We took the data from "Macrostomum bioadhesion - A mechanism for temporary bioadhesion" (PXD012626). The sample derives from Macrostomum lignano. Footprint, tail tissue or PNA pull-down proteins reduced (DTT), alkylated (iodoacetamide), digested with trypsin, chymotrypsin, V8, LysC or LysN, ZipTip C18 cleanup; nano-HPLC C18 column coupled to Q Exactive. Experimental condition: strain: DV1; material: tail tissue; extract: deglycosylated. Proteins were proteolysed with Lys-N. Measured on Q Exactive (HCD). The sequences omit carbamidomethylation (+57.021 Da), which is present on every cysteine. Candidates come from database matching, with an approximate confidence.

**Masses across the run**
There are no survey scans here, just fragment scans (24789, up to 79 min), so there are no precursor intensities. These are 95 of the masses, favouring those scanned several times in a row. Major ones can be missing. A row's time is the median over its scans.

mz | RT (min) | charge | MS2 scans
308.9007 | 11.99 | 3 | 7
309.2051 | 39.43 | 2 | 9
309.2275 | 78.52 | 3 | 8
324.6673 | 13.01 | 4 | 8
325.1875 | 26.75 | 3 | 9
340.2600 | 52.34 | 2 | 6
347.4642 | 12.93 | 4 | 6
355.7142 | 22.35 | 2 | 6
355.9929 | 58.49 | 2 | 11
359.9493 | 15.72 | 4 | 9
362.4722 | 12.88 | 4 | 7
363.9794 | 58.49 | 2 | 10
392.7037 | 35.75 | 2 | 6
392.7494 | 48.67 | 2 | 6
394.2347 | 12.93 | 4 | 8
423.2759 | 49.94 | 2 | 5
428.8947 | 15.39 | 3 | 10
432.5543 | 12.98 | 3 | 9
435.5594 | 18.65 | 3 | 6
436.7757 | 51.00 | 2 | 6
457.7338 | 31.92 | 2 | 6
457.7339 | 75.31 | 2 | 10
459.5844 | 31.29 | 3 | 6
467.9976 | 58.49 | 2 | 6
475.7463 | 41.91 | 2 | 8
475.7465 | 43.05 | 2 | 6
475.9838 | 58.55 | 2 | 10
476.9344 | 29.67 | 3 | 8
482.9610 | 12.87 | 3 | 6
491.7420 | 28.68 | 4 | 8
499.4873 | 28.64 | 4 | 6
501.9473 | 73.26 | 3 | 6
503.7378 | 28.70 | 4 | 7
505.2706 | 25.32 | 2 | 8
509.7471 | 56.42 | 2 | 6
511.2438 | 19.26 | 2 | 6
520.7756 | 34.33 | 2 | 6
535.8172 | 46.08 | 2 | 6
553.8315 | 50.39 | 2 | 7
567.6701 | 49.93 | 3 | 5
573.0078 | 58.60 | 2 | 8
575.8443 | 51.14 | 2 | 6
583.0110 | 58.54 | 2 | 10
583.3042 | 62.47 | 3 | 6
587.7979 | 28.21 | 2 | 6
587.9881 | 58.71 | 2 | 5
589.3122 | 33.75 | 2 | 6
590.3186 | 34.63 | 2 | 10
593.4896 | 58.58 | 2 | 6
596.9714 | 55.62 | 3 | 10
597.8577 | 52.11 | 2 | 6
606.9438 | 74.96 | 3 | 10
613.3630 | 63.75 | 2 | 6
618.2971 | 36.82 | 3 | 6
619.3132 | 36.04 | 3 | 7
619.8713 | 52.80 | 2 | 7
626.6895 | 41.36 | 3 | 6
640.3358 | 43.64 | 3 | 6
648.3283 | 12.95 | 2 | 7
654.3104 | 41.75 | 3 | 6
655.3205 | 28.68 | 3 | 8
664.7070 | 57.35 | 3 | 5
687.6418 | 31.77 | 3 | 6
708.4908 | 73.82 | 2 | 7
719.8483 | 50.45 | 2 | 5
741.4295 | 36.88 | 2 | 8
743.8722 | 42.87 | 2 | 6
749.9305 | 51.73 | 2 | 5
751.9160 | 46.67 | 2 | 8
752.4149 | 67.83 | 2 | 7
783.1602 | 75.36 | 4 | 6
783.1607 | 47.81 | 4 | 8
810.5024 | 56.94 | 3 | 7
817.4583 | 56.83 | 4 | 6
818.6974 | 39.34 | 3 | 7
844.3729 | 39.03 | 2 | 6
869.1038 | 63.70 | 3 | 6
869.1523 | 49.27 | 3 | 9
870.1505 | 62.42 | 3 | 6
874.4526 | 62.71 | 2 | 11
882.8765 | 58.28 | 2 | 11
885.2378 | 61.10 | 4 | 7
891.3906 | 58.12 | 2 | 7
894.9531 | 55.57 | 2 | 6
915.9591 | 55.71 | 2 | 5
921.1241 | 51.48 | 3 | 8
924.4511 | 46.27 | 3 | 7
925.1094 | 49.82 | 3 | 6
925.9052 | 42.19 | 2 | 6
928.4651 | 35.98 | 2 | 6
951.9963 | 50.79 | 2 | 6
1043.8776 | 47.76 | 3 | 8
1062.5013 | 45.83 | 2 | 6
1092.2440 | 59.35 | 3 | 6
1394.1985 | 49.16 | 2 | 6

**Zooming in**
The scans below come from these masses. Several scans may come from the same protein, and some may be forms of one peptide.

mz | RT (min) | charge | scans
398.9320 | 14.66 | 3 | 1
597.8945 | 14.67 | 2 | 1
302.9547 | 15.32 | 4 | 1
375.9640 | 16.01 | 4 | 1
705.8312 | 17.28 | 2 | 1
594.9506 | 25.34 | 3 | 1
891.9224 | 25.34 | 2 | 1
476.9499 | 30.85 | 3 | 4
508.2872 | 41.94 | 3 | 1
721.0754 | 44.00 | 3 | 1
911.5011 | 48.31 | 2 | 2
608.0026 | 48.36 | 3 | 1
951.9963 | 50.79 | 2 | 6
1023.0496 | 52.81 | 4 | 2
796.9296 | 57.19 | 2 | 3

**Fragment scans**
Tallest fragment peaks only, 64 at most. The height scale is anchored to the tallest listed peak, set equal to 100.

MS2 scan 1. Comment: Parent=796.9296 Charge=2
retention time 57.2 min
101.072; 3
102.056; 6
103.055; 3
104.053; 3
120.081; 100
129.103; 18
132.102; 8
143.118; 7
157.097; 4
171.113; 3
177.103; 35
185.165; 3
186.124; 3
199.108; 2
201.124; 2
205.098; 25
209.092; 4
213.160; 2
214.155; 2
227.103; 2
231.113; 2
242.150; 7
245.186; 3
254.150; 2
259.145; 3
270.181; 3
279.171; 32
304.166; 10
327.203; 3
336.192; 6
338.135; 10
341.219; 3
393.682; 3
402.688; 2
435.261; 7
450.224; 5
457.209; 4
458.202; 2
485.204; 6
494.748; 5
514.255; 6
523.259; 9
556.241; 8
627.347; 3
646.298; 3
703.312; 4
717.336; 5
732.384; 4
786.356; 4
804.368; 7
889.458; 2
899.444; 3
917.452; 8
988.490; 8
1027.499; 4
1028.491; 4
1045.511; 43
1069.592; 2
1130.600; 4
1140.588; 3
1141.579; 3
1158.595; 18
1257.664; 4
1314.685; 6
Peptide call: KMNGSQASIAGIVGFL
Estimated probability: 99%
Fragment matches: 132.102 is y1 | 279.171 is y2 | 336.192 is y3 | 435.261 is y4 | 646.298 is b6 | 717.336 is b7 | 804.368 is b8 | 402.688 is b8++ | 917.452 is b9 | 988.490 is b10 | 494.748 is b10++ | 1045.511 is b11 | 523.259 is b11++ | 1158.595 is b12 | 1257.664 is b13 | 1314.685 is b14 | 786.356 is b8-H2O | 393.682 is b8-H2O++ | 899.444 is b9-H2O | 450.224 is b9-H2O++ | 1027.499 is b11-H2O | 1028.491 is b11-NH3 | 514.255 is b11-H2O++ | 1140.588 is b12-H2O | 889.458 is a9 | 1130.600 is a12 | 129.103 is VG-CO internal | 143.118 is GI-CO internal | 157.097 is VG internal | 171.113 is GI internal | 177.103 is GF-CO internal | 185.165 is IV-CO internal | 201.124 is SI internal | 205.098 is GF internal | 213.160 is IV internal | 242.150 is IAG internal | 270.181 is GIV internal | 304.166 is VGF internal | 327.203 is GIVG internal | 341.219 is AGIV internal | 101.072 is imm(Q) | 104.053 is imm(M) | 120.081 is imm(F)

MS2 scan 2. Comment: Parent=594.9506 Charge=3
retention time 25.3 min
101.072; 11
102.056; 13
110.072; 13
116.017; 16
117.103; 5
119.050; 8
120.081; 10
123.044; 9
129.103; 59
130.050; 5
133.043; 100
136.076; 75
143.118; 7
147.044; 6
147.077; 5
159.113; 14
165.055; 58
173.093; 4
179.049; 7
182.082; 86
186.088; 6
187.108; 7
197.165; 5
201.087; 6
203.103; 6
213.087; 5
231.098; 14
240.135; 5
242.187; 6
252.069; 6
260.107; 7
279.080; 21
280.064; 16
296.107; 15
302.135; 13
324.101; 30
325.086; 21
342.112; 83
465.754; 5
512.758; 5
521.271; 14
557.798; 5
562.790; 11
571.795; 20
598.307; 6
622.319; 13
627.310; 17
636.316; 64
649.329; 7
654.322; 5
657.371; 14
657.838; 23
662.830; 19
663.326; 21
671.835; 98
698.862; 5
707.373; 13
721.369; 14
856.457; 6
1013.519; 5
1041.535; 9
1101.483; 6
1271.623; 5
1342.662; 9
Peptide call: KLEEREAGQTEAVCY
Estimated probability: 99%
Fragment matches: 182.082 is y1 | 342.112 is y2 | 242.187 is b2 | 856.457 is b7 | 1041.535 is b9 | 521.271 is b9++ | 571.795 is b10++ | 1271.623 is b11 | 636.316 is b11++ | 1342.662 is b12 | 671.835 is b12++ | 721.369 is b13++ | 324.101 is y2-H2O | 512.758 is b9-NH3++ | 562.790 is b10-H2O++ | 627.310 is b11-H2O++ | 662.830 is b12-H2O++ | 663.326 is b12-NH3++ | 173.093 is EA-CO internal | 186.088 is GQ internal | 201.087 is EA internal | 203.103 is TE-CO internal | 213.087 is TE-H2O internal | 231.098 is TE internal | 260.107 is VC internal | 302.135 is TEA internal | 101.072 is imm(Q) | 102.056 is imm(E) | 133.043 is imm(C(cam)) | 136.076 is imm(Y)

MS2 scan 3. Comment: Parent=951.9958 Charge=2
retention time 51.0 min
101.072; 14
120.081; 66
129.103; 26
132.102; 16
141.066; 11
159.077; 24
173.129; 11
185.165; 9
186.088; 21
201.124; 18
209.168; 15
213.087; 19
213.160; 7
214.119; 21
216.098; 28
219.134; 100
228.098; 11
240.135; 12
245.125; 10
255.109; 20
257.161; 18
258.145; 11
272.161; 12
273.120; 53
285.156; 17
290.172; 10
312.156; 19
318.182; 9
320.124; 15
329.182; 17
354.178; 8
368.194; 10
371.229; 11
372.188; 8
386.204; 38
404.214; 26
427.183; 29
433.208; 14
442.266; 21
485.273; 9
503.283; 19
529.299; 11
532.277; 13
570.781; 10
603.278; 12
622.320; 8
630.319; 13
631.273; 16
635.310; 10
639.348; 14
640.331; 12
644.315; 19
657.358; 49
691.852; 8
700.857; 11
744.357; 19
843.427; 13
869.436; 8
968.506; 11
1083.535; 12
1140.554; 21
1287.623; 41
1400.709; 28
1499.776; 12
Peptide call: KELASQPDVDGFLVGGASL
Estimated probability: 99%
Fragment matches: 132.102 is y1 | 219.134 is y2 | 290.172 is y3 | 404.214 is y5 | 503.283 is y6 | 258.145 is b2 | 371.229 is b3 | 442.266 is b4 | 529.299 is b5 | 657.358 is b6 | 869.436 is b8 | 968.506 is b9 | 1083.535 is b10 | 1140.554 is b11 | 570.781 is b11++ | 1287.623 is b12 | 644.315 is b12++ | 1400.709 is b13 | 700.857 is b13++ | 1499.776 is b14 | 201.124 is y2-H2O | 272.161 is y3-H2O | 329.182 is y4-H2O | 386.204 is y5-H2O | 485.273 is y6-H2O | 240.135 is b2-H2O | 639.348 is b6-H2O | 640.331 is b6-NH3 | 635.310 is b12-H2O++ | 691.852 is b13-H2O++ | 141.066 is AS-H2O internal | 159.077 is AS internal | 185.165 is LV-CO internal | 186.088 is GGA internal | 213.087 is PD internal | 213.160 is LV internal | 214.119 is VGG internal | 216.098 is SQ internal | 273.120 is GGAS internal | 285.156 is VGGA internal | 312.156 is PDV internal | 318.182 is GFL internal | 320.124 is DGF internal | 427.183 is PDVD internal | 433.208 is DGFL internal | 631.273 is PDVDGF internal | 101.072 is imm(Q) | 120.081 is imm(F)

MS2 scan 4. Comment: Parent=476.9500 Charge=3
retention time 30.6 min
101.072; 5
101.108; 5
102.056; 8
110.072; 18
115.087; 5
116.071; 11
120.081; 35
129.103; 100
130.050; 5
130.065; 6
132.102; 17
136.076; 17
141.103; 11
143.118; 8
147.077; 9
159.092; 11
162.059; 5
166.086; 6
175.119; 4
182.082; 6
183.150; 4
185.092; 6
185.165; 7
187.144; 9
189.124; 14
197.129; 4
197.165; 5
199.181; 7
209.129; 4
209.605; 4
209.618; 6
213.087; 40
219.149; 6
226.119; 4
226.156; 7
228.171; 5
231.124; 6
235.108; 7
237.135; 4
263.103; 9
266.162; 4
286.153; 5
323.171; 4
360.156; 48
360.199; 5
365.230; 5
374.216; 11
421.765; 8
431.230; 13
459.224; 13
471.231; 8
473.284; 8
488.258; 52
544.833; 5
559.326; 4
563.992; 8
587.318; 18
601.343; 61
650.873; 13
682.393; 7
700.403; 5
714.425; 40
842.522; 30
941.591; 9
Peptide call: KPDFVKIINARQ
Estimated probability: 99%
Fragment matches: 147.077 is y1 | 374.216 is y3 | 601.343 is y5 | 714.425 is y6 | 842.522 is y7 | 421.765 is y7++ | 544.833 is y9++ | 650.873 is y11++ | 226.156 is b2 | 587.318 is b5 | 941.591 is b8 | 130.050 is y1-NH3 | 286.153 is y2-NH3 | 209.129 is b2-NH3 | 323.171 is b3-H2O | 101.108 is a1 | 559.326 is a5 | 360.156 is PDF internal | 459.224 is PDFV internal | 700.403 is PDFVKI internal | 101.072 is imm(Q) | 120.081 is imm(F)

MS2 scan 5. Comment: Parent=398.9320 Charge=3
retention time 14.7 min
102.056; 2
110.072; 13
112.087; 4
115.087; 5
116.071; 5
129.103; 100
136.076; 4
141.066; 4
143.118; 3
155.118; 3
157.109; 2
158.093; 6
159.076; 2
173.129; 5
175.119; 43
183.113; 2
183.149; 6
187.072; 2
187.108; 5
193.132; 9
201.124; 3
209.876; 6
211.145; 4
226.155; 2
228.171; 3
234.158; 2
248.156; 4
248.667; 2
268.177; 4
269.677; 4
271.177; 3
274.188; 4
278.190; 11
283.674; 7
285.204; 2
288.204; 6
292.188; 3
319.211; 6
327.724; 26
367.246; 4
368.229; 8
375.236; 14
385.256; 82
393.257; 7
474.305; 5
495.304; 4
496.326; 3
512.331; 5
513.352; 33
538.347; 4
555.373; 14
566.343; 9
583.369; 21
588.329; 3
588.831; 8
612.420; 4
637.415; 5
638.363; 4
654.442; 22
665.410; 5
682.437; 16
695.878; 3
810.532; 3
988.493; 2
Peptide call: KRINAVKPLR
Estimated probability: 99%
Fragment matches: 175.119 is y1 | 288.204 is y2 | 385.256 is y3 | 193.132 is y3++ | 513.352 is y4 | 612.420 is y5 | 285.204 is b2 | 512.331 is b4 | 583.369 is b5 | 292.188 is b5++ | 682.437 is b6 | 810.532 is b7 | 157.109 is y1-H2O | 158.093 is y1-NH3 | 271.177 is y2-NH3 | 367.246 is y3-H2O | 368.229 is y3-NH3 | 496.326 is y4-NH3 | 248.667 is y4-NH3++ | 268.177 is b2-NH3 | 495.304 is b4-NH3 | 248.156 is b4-NH3++ | 566.343 is b5-NH3 | 283.674 is b5-NH3++ | 665.410 is b6-NH3 | 555.373 is a5 | 654.442 is a6 | 393.257 is precursor-NH3+++ | 183.149 is PL-CO internal | 211.145 is PL internal | 226.155 is KP internal | 228.171 is VK internal | 112.087 is imm(R-NH3)

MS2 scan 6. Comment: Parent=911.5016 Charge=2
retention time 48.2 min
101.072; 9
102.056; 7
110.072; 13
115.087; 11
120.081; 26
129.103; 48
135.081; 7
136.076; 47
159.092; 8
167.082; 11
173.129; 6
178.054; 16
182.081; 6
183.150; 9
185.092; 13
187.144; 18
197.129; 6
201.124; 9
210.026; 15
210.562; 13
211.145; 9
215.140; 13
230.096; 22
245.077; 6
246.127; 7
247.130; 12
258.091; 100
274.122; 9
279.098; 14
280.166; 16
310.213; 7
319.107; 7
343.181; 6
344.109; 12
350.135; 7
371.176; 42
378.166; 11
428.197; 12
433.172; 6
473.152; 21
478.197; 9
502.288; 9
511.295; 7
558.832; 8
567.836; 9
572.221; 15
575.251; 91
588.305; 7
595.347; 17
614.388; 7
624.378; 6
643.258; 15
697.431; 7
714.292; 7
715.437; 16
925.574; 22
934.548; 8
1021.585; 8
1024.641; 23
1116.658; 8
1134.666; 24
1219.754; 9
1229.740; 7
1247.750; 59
Peptide call: KVGHALSAGLSLIPCIGE
Estimated probability: 90%
Fragment matches: 478.197 is y4 | 575.251 is y5 | 934.548 is b10 | 1021.585 is b11 | 511.295 is b11++ | 1134.666 is b12 | 567.836 is b12++ | 1247.750 is b13 | 624.378 is b13++ | 211.145 is b2-NH3 | 502.288 is b11-H2O++ | 1116.658 is b12-H2O | 558.832 is b12-H2O++ | 1229.740 is b13-H2O | 1219.754 is a13 | 371.176 is IPC internal | 428.197 is PCIG internal | 102.056 is imm(E) | 110.072 is imm(H)

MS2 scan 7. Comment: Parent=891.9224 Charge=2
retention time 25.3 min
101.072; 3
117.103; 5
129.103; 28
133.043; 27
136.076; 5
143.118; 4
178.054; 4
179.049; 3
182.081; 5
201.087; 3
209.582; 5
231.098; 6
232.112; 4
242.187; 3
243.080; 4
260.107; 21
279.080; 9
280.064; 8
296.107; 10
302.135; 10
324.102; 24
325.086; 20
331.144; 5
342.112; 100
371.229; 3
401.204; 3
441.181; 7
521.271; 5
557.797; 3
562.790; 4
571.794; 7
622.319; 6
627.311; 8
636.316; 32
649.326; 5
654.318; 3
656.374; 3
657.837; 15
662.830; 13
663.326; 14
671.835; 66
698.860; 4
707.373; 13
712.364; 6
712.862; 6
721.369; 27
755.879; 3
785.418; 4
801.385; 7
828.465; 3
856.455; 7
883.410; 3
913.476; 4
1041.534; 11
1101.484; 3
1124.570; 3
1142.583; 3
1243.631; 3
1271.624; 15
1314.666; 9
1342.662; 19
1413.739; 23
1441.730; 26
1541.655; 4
The same neutral mass as scan 2, at another charge and at about the same time. Shared peaks include scan 2's b10++, b11, b11++, b12, b12++, b13++, y1 and y2.
Peptide call: KLEEREAGQTEAVCY
Estimated probability: 99%
Fragment matches: 182.081 is y1 | 342.112 is y2 | 441.181 is y3 | 1541.655 is y13 | 242.187 is b2 | 371.229 is b3 | 656.374 is b5 | 785.418 is b6 | 856.455 is b7 | 913.476 is b8 | 1041.534 is b9 | 521.271 is b9++ | 1142.583 is b10 | 571.794 is b10++ | 1271.624 is b11 | 636.316 is b11++ | 1342.662 is b12 | 671.835 is b12++ | 1441.730 is b13 | 721.369 is b13++ | 801.385 is b14++ | 324.102 is y2-H2O | 1124.570 is b10-H2O | 562.790 is b10-H2O++ | 627.311 is b11-H2O++ | 662.830 is b12-H2O++ | 663.326 is b12-NH3++ | 712.364 is b13-H2O++ | 712.862 is b13-NH3++ | 1243.631 is a11 | 1314.666 is a12 | 1413.739 is a13 | 883.410 is precursor-NH3++ | 201.087 is EA internal | 231.098 is TE internal | 232.112 is VC-CO internal | 260.107 is VC internal | 302.135 is TEA internal | 331.144 is AVC internal | 401.204 is TEAV internal | 101.072 is imm(Q) | 133.043 is imm(C(cam)) | 136.076 is imm(Y)

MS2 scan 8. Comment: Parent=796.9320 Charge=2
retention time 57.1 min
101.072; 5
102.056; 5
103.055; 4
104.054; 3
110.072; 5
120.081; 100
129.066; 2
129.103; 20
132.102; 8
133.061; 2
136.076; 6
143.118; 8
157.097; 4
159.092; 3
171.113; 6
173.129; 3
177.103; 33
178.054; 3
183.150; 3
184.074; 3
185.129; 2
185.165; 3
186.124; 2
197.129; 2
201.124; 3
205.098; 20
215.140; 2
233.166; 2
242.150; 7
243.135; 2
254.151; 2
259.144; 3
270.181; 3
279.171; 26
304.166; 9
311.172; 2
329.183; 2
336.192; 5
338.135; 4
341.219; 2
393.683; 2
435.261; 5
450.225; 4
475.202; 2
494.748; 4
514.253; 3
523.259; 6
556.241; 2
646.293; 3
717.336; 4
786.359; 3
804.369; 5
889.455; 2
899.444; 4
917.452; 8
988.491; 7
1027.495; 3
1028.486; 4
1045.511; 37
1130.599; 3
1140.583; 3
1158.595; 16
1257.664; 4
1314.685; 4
Same precursor as scan 1 and at about the same time. The peaks in common include that scan's b11++, b12, b13, b14, y1, y2, y3 and y4.
Peptide call: KMNGSQASIAGIVGFL
Estimated probability: 99%
Fragment matches: 132.102 is y1 | 279.171 is y2 | 336.192 is y3 | 435.261 is y4 | 646.293 is b6 | 717.336 is b7 | 804.369 is b8 | 917.452 is b9 | 988.491 is b10 | 494.748 is b10++ | 1045.511 is b11 | 523.259 is b11++ | 1158.595 is b12 | 1257.664 is b13 | 1314.685 is b14 | 786.359 is b8-H2O | 393.683 is b8-H2O++ | 899.444 is b9-H2O | 450.225 is b9-H2O++ | 1027.495 is b11-H2O | 1028.486 is b11-NH3 | 514.253 is b11-H2O++ | 1140.583 is b12-H2O | 889.455 is a9 | 1130.599 is a12 | 129.066 is AG internal | 129.103 is VG-CO internal | 143.118 is GI-CO internal | 157.097 is VG internal | 171.113 is GI internal | 173.129 is SI-CO internal | 177.103 is GF-CO internal | 185.129 is IA internal | 201.124 is SI internal | 205.098 is GF internal | 242.150 is IAG internal | 270.181 is GIV internal | 304.166 is VGF internal | 329.183 is SIAG internal | 341.219 is AGIV internal | 101.072 is imm(Q) | 104.054 is imm(M) | 120.081 is imm(F)

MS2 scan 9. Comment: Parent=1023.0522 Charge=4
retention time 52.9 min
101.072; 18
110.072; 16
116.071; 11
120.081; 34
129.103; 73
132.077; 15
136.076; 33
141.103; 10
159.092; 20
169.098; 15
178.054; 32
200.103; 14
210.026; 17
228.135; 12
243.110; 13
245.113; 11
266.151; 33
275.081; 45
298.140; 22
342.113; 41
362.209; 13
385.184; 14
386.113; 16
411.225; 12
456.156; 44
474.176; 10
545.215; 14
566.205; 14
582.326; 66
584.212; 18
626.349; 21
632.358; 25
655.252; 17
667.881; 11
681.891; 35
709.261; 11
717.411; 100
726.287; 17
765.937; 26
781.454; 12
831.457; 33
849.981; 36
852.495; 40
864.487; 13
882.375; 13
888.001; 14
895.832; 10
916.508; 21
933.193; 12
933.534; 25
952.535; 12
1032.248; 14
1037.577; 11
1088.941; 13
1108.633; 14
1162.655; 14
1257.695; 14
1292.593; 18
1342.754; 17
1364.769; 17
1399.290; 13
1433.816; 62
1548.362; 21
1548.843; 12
Peptide call: KAGPLDPRTEVVVAPPAPYLASVRAQLPAEIGVAAQNCY
Estimated probability: 90%
Fragment matches: 342.113 is y2 | 456.156 is y3 | 584.212 is y4 | 655.252 is y5 | 726.287 is y6 | 882.375 is y8 | 1292.593 is y12 | 582.326 is b6 | 632.358 is b12++ | 681.891 is b13++ | 1433.816 is b14 | 717.411 is b14++ | 765.937 is b15++ | 849.981 is b17++ | 1342.754 is b26++ | 1399.290 is b27++ | 933.193 is b27+++ | 1032.248 is b30+++ | 1088.941 is b32+++ | 566.205 is y4-H2O | 709.261 is y6-NH3 | 169.098 is b4-NH3++ | 200.103 is AQ internal | 228.135 is GVA internal | 243.110 is QN internal | 266.151 is APP internal | 275.081 is NC internal | 298.140 is PAE internal | 385.184 is AAQN internal | 411.225 is LPAE internal | 474.176 is AQNC internal | 101.072 is imm(Q) | 136.076 is imm(Y) | 933.534 is b27+++ 13C

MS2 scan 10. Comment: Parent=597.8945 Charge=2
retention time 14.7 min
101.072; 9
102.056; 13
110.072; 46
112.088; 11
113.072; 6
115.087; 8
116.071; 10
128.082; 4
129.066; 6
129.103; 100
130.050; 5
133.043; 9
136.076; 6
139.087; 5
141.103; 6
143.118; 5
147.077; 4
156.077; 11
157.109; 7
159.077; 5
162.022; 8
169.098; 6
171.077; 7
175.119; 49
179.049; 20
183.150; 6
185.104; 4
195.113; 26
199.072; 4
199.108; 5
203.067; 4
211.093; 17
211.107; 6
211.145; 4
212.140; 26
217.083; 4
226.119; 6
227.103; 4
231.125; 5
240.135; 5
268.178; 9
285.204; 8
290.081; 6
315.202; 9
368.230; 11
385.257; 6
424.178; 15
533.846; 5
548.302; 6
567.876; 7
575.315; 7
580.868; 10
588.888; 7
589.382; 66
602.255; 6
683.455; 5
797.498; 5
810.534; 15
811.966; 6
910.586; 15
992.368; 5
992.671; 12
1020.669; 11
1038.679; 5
Same neutral mass as scan 5, at another charge and at about the same time. Shared peaks include that scan's b2, b7, y1 and y3.
Peptide call: KRINAVKPLR
Estimated probability: 99%
Fragment matches: 175.119 is y1 | 385.257 is y3 | 683.455 is y6 | 797.498 is y7 | 910.586 is y8 | 533.846 is y9++ | 285.204 is b2 | 810.534 is b7 | 1020.669 is b9 | 157.109 is y1-H2O | 368.230 is y3-NH3 | 268.178 is b2-NH3 | 992.671 is a9 | 588.888 is precursor-H2O++ | 589.382 is precursor-NH3++ | 112.088 is imm(R-NH3)

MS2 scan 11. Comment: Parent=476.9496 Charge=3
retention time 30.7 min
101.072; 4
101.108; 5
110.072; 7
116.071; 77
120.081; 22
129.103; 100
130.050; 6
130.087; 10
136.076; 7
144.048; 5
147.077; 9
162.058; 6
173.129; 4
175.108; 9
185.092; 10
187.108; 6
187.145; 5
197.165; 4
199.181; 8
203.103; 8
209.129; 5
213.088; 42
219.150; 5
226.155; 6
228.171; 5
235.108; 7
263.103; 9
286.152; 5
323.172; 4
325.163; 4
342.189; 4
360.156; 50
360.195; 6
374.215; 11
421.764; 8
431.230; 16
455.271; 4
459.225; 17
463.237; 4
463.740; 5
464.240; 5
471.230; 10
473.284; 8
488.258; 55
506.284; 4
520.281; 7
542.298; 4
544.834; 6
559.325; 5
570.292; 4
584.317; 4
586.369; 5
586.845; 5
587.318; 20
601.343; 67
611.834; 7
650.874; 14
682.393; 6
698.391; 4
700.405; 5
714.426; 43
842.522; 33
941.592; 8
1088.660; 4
The same precursor as scan 4 and at about the same time. Recurring here: that scan's y1, y3, y5, y6, y7, y7++, y9++ and y11++.
Peptide call: KPDFVKIINARQ
Estimated probability: 99%
Fragment matches: 147.077 is y1 | 374.215 is y3 | 601.343 is y5 | 714.426 is y6 | 842.522 is y7 | 421.764 is y7++ | 1088.660 is y9 | 544.834 is y9++ | 650.874 is y11++ | 226.155 is b2 | 587.318 is b5 | 941.592 is b8 | 130.050 is y1-NH3 | 286.152 is y2-NH3 | 584.317 is y5-NH3 | 209.129 is b2-NH3 | 323.172 is b3-H2O | 471.230 is b4-NH3 | 570.292 is b5-NH3 | 698.391 is b6-NH3 | 101.108 is a1 | 559.325 is a5 | 185.092 is PD-CO internal | 213.088 is PD internal | 228.171 is VK internal | 235.108 is DF-CO internal | 263.103 is DF internal | 342.189 is NAR internal | 360.156 is PDF internal | 455.271 is INAR internal | 459.225 is PDFV internal | 700.405 is PDFVKI internal | 101.072 is imm(Q) | 120.081 is imm(F)

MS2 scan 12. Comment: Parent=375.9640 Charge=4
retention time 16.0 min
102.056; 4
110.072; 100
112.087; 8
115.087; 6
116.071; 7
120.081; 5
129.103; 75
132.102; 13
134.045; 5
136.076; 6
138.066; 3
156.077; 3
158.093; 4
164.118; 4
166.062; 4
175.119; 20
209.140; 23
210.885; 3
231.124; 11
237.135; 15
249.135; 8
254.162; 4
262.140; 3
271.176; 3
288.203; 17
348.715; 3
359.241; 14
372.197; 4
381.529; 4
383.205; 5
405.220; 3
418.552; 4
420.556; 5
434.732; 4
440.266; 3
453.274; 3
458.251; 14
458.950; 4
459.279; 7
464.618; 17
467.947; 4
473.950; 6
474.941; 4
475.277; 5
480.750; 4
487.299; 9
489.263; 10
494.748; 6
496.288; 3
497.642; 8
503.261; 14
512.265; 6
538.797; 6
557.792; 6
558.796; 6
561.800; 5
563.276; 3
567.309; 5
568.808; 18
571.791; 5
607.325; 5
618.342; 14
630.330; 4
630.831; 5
Peptide call: KHVHRDGFRHVL
Estimated probability: 99%
Fragment matches: 132.102 is y1 | 568.808 is y9++ | 618.342 is y10++ | 458.251 is y11+++ | 489.263 is b8++ | 567.309 is b9++ | 249.135 is b2-NH3 | 558.796 is b9-NH3++ | 110.072 is imm(H) | 112.087 is imm(R-NH3) | 120.081 is imm(F)

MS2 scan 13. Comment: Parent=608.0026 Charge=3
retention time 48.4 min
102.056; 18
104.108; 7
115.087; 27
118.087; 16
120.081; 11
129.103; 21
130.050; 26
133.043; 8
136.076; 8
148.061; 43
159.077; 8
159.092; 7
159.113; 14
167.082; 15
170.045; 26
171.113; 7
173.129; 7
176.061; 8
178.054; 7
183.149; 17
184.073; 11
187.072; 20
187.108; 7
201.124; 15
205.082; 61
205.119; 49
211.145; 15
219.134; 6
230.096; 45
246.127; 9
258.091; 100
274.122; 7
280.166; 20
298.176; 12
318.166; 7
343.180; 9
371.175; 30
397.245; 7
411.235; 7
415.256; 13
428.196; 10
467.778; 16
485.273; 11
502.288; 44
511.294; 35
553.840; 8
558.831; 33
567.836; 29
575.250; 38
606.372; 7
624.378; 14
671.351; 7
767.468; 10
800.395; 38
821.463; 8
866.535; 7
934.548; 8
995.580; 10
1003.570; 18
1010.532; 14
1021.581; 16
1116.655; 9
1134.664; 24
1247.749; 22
Same neutral mass as scan 6, at another charge and at about the same time. The peaks in common include that scan's b10, b11, b11++, b12, b12++, b13, b13++ and y5.
Peptide call: KVGHALSAGLSLIPCIGE
Estimated probability: 99%
Fragment matches: 148.061 is y1 | 205.082 is y2 | 318.166 is y3 | 575.250 is y5 | 606.372 is b6 | 821.463 is b9 | 411.235 is b9++ | 934.548 is b10 | 467.778 is b10++ | 1021.581 is b11 | 511.294 is b11++ | 1134.664 is b12 | 567.836 is b12++ | 1247.749 is b13 | 624.378 is b13++ | 130.050 is y1-H2O | 187.072 is y2-H2O | 211.145 is b2-NH3 | 1003.570 is b11-H2O | 502.288 is b11-H2O++ | 1116.655 is b12-H2O | 558.831 is b12-H2O++ | 159.077 is SA internal | 171.113 is GL internal | 173.129 is LS-CO internal | 201.124 is LS internal | 230.096 is PC-CO internal | 246.127 is CI-CO internal | 258.091 is PC internal | 274.122 is CI internal | 371.175 is IPC internal | 428.196 is PCIG internal | 102.056 is imm(E) | 133.043 is imm(C(cam))

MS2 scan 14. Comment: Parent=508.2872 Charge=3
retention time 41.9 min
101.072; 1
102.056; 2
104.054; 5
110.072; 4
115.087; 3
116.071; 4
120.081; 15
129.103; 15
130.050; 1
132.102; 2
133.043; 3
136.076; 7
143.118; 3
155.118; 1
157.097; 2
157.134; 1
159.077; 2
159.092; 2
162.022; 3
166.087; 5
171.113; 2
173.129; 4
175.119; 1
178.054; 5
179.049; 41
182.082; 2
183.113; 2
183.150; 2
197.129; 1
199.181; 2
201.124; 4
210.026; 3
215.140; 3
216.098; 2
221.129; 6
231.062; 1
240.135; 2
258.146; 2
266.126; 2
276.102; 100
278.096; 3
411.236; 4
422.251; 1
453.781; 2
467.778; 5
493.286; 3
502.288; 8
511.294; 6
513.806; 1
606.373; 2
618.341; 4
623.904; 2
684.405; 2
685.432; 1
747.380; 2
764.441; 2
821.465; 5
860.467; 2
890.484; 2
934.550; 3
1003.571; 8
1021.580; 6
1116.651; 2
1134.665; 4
Against scan 13, the neutral mass is about 299.15 Da lighter. Shared peaks include that scan's b6, b9, b9++, b10, b10++, b11, b11++ and b12. Shifted by that mass: scan 13's y5 to 276.102 (y2 here).
Peptide call: KVGHALSAGLSLIPC
Estimated probability: 99%
Fragment matches: 179.049 is y1 | 276.102 is y2 | 422.251 is b4 | 493.286 is b5 | 606.373 is b6 | 764.441 is b8 | 821.465 is b9 | 411.236 is b9++ | 934.550 is b10 | 467.778 is b10++ | 1021.580 is b11 | 511.294 is b11++ | 1134.665 is b12 | 1003.571 is b11-H2O | 1116.651 is b12-H2O | 129.103 is VG-CO internal | 143.118 is GL-CO internal | 157.097 is VG internal | 159.077 is SA internal | 171.113 is GL internal | 173.129 is LS-CO internal | 183.113 is LS-H2O internal | 201.124 is LS internal | 216.098 is SAG internal | 240.135 is GLS-H2O internal | 258.146 is GLS internal | 266.126 is GHA internal | 110.072 is imm(H) | 133.043 is imm(C(cam))

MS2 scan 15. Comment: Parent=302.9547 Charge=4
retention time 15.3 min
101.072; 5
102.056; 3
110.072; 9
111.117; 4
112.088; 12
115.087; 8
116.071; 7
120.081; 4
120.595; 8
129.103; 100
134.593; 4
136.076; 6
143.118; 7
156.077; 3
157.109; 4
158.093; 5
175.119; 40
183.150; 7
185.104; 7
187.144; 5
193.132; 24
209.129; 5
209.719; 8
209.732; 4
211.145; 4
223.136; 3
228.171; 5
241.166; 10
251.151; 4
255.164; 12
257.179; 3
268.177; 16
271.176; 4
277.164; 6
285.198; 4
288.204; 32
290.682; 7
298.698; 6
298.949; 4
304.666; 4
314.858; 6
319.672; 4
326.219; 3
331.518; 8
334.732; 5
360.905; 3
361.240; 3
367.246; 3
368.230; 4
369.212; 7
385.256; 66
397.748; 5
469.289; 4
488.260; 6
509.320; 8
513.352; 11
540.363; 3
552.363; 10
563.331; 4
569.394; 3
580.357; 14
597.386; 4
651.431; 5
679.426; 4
Peptide call: KRLQAVKPLR
Estimated probability: 99%
Fragment matches: 175.119 is y1 | 288.204 is y2 | 385.256 is y3 | 193.132 is y3++ | 513.352 is y4 | 257.179 is y4++ | 271.176 is y7+++ | 360.905 is y9+++ | 597.386 is b5 | 157.109 is y1-H2O | 158.093 is y1-NH3 | 367.246 is y3-H2O | 368.230 is y3-NH3 | 397.748 is y7-NH3++ | 268.177 is b2-NH3 | 134.593 is b2-NH3++ | 509.320 is b4-NH3 | 255.164 is b4-NH3++ | 580.357 is b5-NH3 | 290.682 is b5-NH3++ | 679.426 is b6-NH3 | 298.698 is precursor-NH3++++ | 183.150 is PL-CO internal | 211.145 is PL internal | 228.171 is VK internal | 469.289 is RLQA internal | 101.072 is imm(Q) | 112.088 is imm(R-NH3) | 298.949 is precursor-NH3++++ 13C | 361.240 is y9+++ 13C

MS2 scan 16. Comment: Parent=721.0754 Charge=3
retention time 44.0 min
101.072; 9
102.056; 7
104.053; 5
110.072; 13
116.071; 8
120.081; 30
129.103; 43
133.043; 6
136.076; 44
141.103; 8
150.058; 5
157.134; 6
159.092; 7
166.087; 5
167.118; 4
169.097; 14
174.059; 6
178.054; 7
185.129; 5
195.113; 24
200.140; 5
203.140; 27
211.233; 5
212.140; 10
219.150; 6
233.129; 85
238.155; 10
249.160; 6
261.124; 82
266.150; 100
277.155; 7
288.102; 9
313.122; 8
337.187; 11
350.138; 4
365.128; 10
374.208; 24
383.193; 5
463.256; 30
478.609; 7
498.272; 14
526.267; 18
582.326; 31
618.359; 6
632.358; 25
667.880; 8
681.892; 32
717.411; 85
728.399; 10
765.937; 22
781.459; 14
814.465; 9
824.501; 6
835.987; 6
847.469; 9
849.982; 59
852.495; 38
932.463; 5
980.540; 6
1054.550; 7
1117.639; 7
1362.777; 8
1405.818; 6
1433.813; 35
Compared with scan 9, this peptide measures about 1927.98 Da lighter. The peaks in common include that scan's b6, b12++, b13++, b14, b14++, b15++ and b17++.
Peptide call: KAGPLDPRTEVVVAPPAPYLA
Estimated probability: 90%
Fragment matches: 203.140 is y2 | 463.256 is y4 | 728.399 is y7 | 200.140 is b2 | 582.326 is b6 | 632.358 is b12++ | 1362.777 is b13 | 681.892 is b13++ | 1433.813 is b14 | 717.411 is b14++ | 765.937 is b15++ | 814.465 is b16++ | 849.982 is b17++ | 185.129 is y2-H2O | 337.187 is b4-NH3 | 169.097 is b4-NH3++ | 1405.818 is a14 | 266.150 is APP internal | 374.208 is PYL internal | 383.193 is GPLD internal | 526.267 is PPAPY internal | 102.056 is imm(E) | 136.076 is imm(Y)

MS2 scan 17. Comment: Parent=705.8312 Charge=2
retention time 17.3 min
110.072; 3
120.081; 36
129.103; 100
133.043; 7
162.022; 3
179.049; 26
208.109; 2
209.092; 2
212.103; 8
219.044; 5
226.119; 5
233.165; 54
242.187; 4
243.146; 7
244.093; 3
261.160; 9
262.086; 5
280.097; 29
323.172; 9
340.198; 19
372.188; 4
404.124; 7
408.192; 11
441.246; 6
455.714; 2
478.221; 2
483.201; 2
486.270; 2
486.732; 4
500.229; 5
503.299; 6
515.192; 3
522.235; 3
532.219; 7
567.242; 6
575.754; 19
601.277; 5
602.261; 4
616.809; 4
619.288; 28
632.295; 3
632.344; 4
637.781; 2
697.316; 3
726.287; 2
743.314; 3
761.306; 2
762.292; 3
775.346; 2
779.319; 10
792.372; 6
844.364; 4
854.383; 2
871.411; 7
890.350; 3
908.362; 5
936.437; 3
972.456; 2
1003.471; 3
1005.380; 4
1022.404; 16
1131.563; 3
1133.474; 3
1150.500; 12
Peptide call: no peptide assigned

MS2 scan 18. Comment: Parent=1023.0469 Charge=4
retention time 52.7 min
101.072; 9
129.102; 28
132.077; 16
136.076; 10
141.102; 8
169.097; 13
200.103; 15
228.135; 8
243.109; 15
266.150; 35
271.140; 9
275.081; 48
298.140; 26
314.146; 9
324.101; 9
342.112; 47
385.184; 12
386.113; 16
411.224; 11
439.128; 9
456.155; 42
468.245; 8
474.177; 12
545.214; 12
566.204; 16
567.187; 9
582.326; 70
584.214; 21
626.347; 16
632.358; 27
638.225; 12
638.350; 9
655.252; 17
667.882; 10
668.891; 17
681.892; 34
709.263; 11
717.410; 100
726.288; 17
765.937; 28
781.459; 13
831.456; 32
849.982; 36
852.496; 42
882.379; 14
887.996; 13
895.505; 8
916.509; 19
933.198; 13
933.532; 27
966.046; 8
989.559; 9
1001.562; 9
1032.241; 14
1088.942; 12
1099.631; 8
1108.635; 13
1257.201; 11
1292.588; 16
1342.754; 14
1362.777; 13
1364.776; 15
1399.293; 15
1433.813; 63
Same precursor as scan 9 and at about the same time. The peaks in common include that scan's b32+++, y2, y3, y4, y5, y6, y8 and y12.
Peptide call: KAGPLDPRTEVVVAPPAPYLASVRAQLPAEIGVAAQNCY
Estimated probability: 90%
Fragment matches: 342.112 is y2 | 456.155 is y3 | 584.214 is y4 | 655.252 is y5 | 726.288 is y6 | 882.379 is y8 | 1292.588 is y12 | 582.326 is b6 | 632.358 is b12++ | 1362.777 is b13 | 681.892 is b13++ | 1433.813 is b14 | 717.410 is b14++ | 765.937 is b15++ | 849.982 is b17++ | 1342.754 is b26++ | 895.505 is b26+++ | 1399.293 is b27++ | 933.198 is b27+++ | 1032.241 is b30+++ | 1088.942 is b32+++ | 324.101 is y2-H2O | 439.128 is y3-NH3 | 566.204 is y4-H2O | 567.187 is y4-NH3 | 638.225 is y5-NH3 | 709.263 is y6-NH3 | 169.097 is b4-NH3++ | 200.103 is AQ internal | 228.135 is GVA internal | 243.109 is QN internal | 266.150 is APP internal | 271.140 is AAQ internal | 275.081 is NC internal | 298.140 is PAE internal | 314.146 is AQN internal | 385.184 is AAQN internal | 411.224 is LPAE internal | 468.245 is PAEIG internal | 474.177 is AQNC internal | 101.072 is imm(Q) | 136.076 is imm(Y) | 933.532 is b27+++ 13C

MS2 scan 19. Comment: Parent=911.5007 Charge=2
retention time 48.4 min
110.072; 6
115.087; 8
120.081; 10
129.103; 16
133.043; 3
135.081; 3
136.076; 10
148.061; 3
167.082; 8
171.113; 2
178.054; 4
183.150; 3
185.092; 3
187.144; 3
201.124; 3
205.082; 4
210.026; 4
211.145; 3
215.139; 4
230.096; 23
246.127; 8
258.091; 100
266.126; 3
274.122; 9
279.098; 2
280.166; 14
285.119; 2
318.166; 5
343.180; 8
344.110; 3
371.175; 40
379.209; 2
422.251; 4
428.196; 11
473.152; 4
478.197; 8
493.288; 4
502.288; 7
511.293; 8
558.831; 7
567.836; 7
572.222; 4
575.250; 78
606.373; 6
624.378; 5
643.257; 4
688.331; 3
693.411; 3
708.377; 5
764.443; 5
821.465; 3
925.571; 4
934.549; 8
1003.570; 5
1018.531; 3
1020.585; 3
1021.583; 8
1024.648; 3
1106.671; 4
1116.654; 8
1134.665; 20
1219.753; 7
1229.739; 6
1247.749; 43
Same neutral mass as scan 13, in a different charge state and at about the same time. Shared peaks include scan 13's b12, b12++, b13, b13++, y1, y2, y3 and y5.
Peptide call: KVGHALSAGLSLIPCIGE
Estimated probability: 99%
Fragment matches: 148.061 is y1 | 205.082 is y2 | 318.166 is y3 | 478.197 is y4 | 575.250 is y5 | 688.331 is y6 | 422.251 is b4 | 493.288 is b5 | 606.373 is b6 | 693.411 is b7 | 764.443 is b8 | 821.465 is b9 | 934.549 is b10 | 1021.583 is b11 | 511.293 is b11++ | 1134.665 is b12 | 567.836 is b12++ | 1247.749 is b13 | 624.378 is b13++ | 211.145 is b2-NH3 | 1003.570 is b11-H2O | 502.288 is b11-H2O++ | 1116.654 is b12-H2O | 558.831 is b12-H2O++ | 1229.739 is b13-H2O | 1106.671 is a12 | 1219.753 is a13 | 171.113 is GL internal | 201.124 is LS internal | 230.096 is PC-CO internal | 246.127 is CI-CO internal | 258.091 is PC internal | 266.126 is GHA internal | 274.122 is CI internal | 371.175 is IPC internal | 379.209 is GHAL internal | 428.196 is PCIG internal | 110.072 is imm(H) | 133.043 is imm(C(cam))

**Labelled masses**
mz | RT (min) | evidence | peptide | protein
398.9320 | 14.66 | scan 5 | KRINAVKPLR | a variant or close relative of 60S ribosomal protein L32 (A0A267FIZ6)
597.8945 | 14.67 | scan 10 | KRINAVKPLR | a variant or close relative of 60S ribosomal protein L32 (A0A267FIZ6)
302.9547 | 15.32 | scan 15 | KRLQAVKPLR | 60S ribosomal protein L32 (A0A267FIZ6)
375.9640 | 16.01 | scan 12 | KHVHRDGFRHVL | 60S ribosomal protein L32 (A0A267FIZ6)
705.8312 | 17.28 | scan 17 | unknown | -
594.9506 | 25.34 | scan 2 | KLEEREAGQTEAVCY | Triosephosphate isomerase (A0A1I8GTQ0)
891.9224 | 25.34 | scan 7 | KLEEREAGQTEAVCY | Triosephosphate isomerase (A0A1I8GTQ0)
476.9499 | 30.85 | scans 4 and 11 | KPDFVKIINARQ | Triosephosphate isomerase (A0A1I8GTQ0)
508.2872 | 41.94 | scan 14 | KVGHALSAGLSLIPC | Triosephosphate isomerase (A0A1I8GTQ0)
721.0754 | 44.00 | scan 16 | KAGPLDPRTEVVVAPPAPYLA | Triosephosphate isomerase (A0A1I8GTQ0)
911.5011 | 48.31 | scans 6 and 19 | KVGHALSAGLSLIPCIGE | Triosephosphate isomerase (A0A1I8GTQ0)
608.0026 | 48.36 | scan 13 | KVGHALSAGLSLIPCIGE | Triosephosphate isomerase (A0A1I8GTQ0)
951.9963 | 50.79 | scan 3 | KELASQPDVDGFLVGGASL | Triosephosphate isomerase (A0A1I8GTQ0)
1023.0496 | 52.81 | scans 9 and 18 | KAGPLDPRTEVVVAPPAPYLASVRAQLPAEIGVAAQNCY | Triosephosphate isomerase (A0A1I8GTQ0)
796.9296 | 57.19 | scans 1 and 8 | KMNGSQASIAGIVGFL | Triosephosphate isomerase (A0A1I8GTQ0)

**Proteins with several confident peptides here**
- Scans 1, 2, 3, 4, 6, 7, 8, 9, 11, 13, 14, 16, 18 and 19: 8 peptides of Triosephosphate isomerase (A0A1I8GTQ0). These scans cover residues 21-75, 120-152 and 230-260 of its 260 residues.
- Scans 5, 10, 12 and 15: 3 peptides of 60S ribosomal protein L32 (BOX15_Mlig034390g2, A0A267FIZ6) or of its close relatives.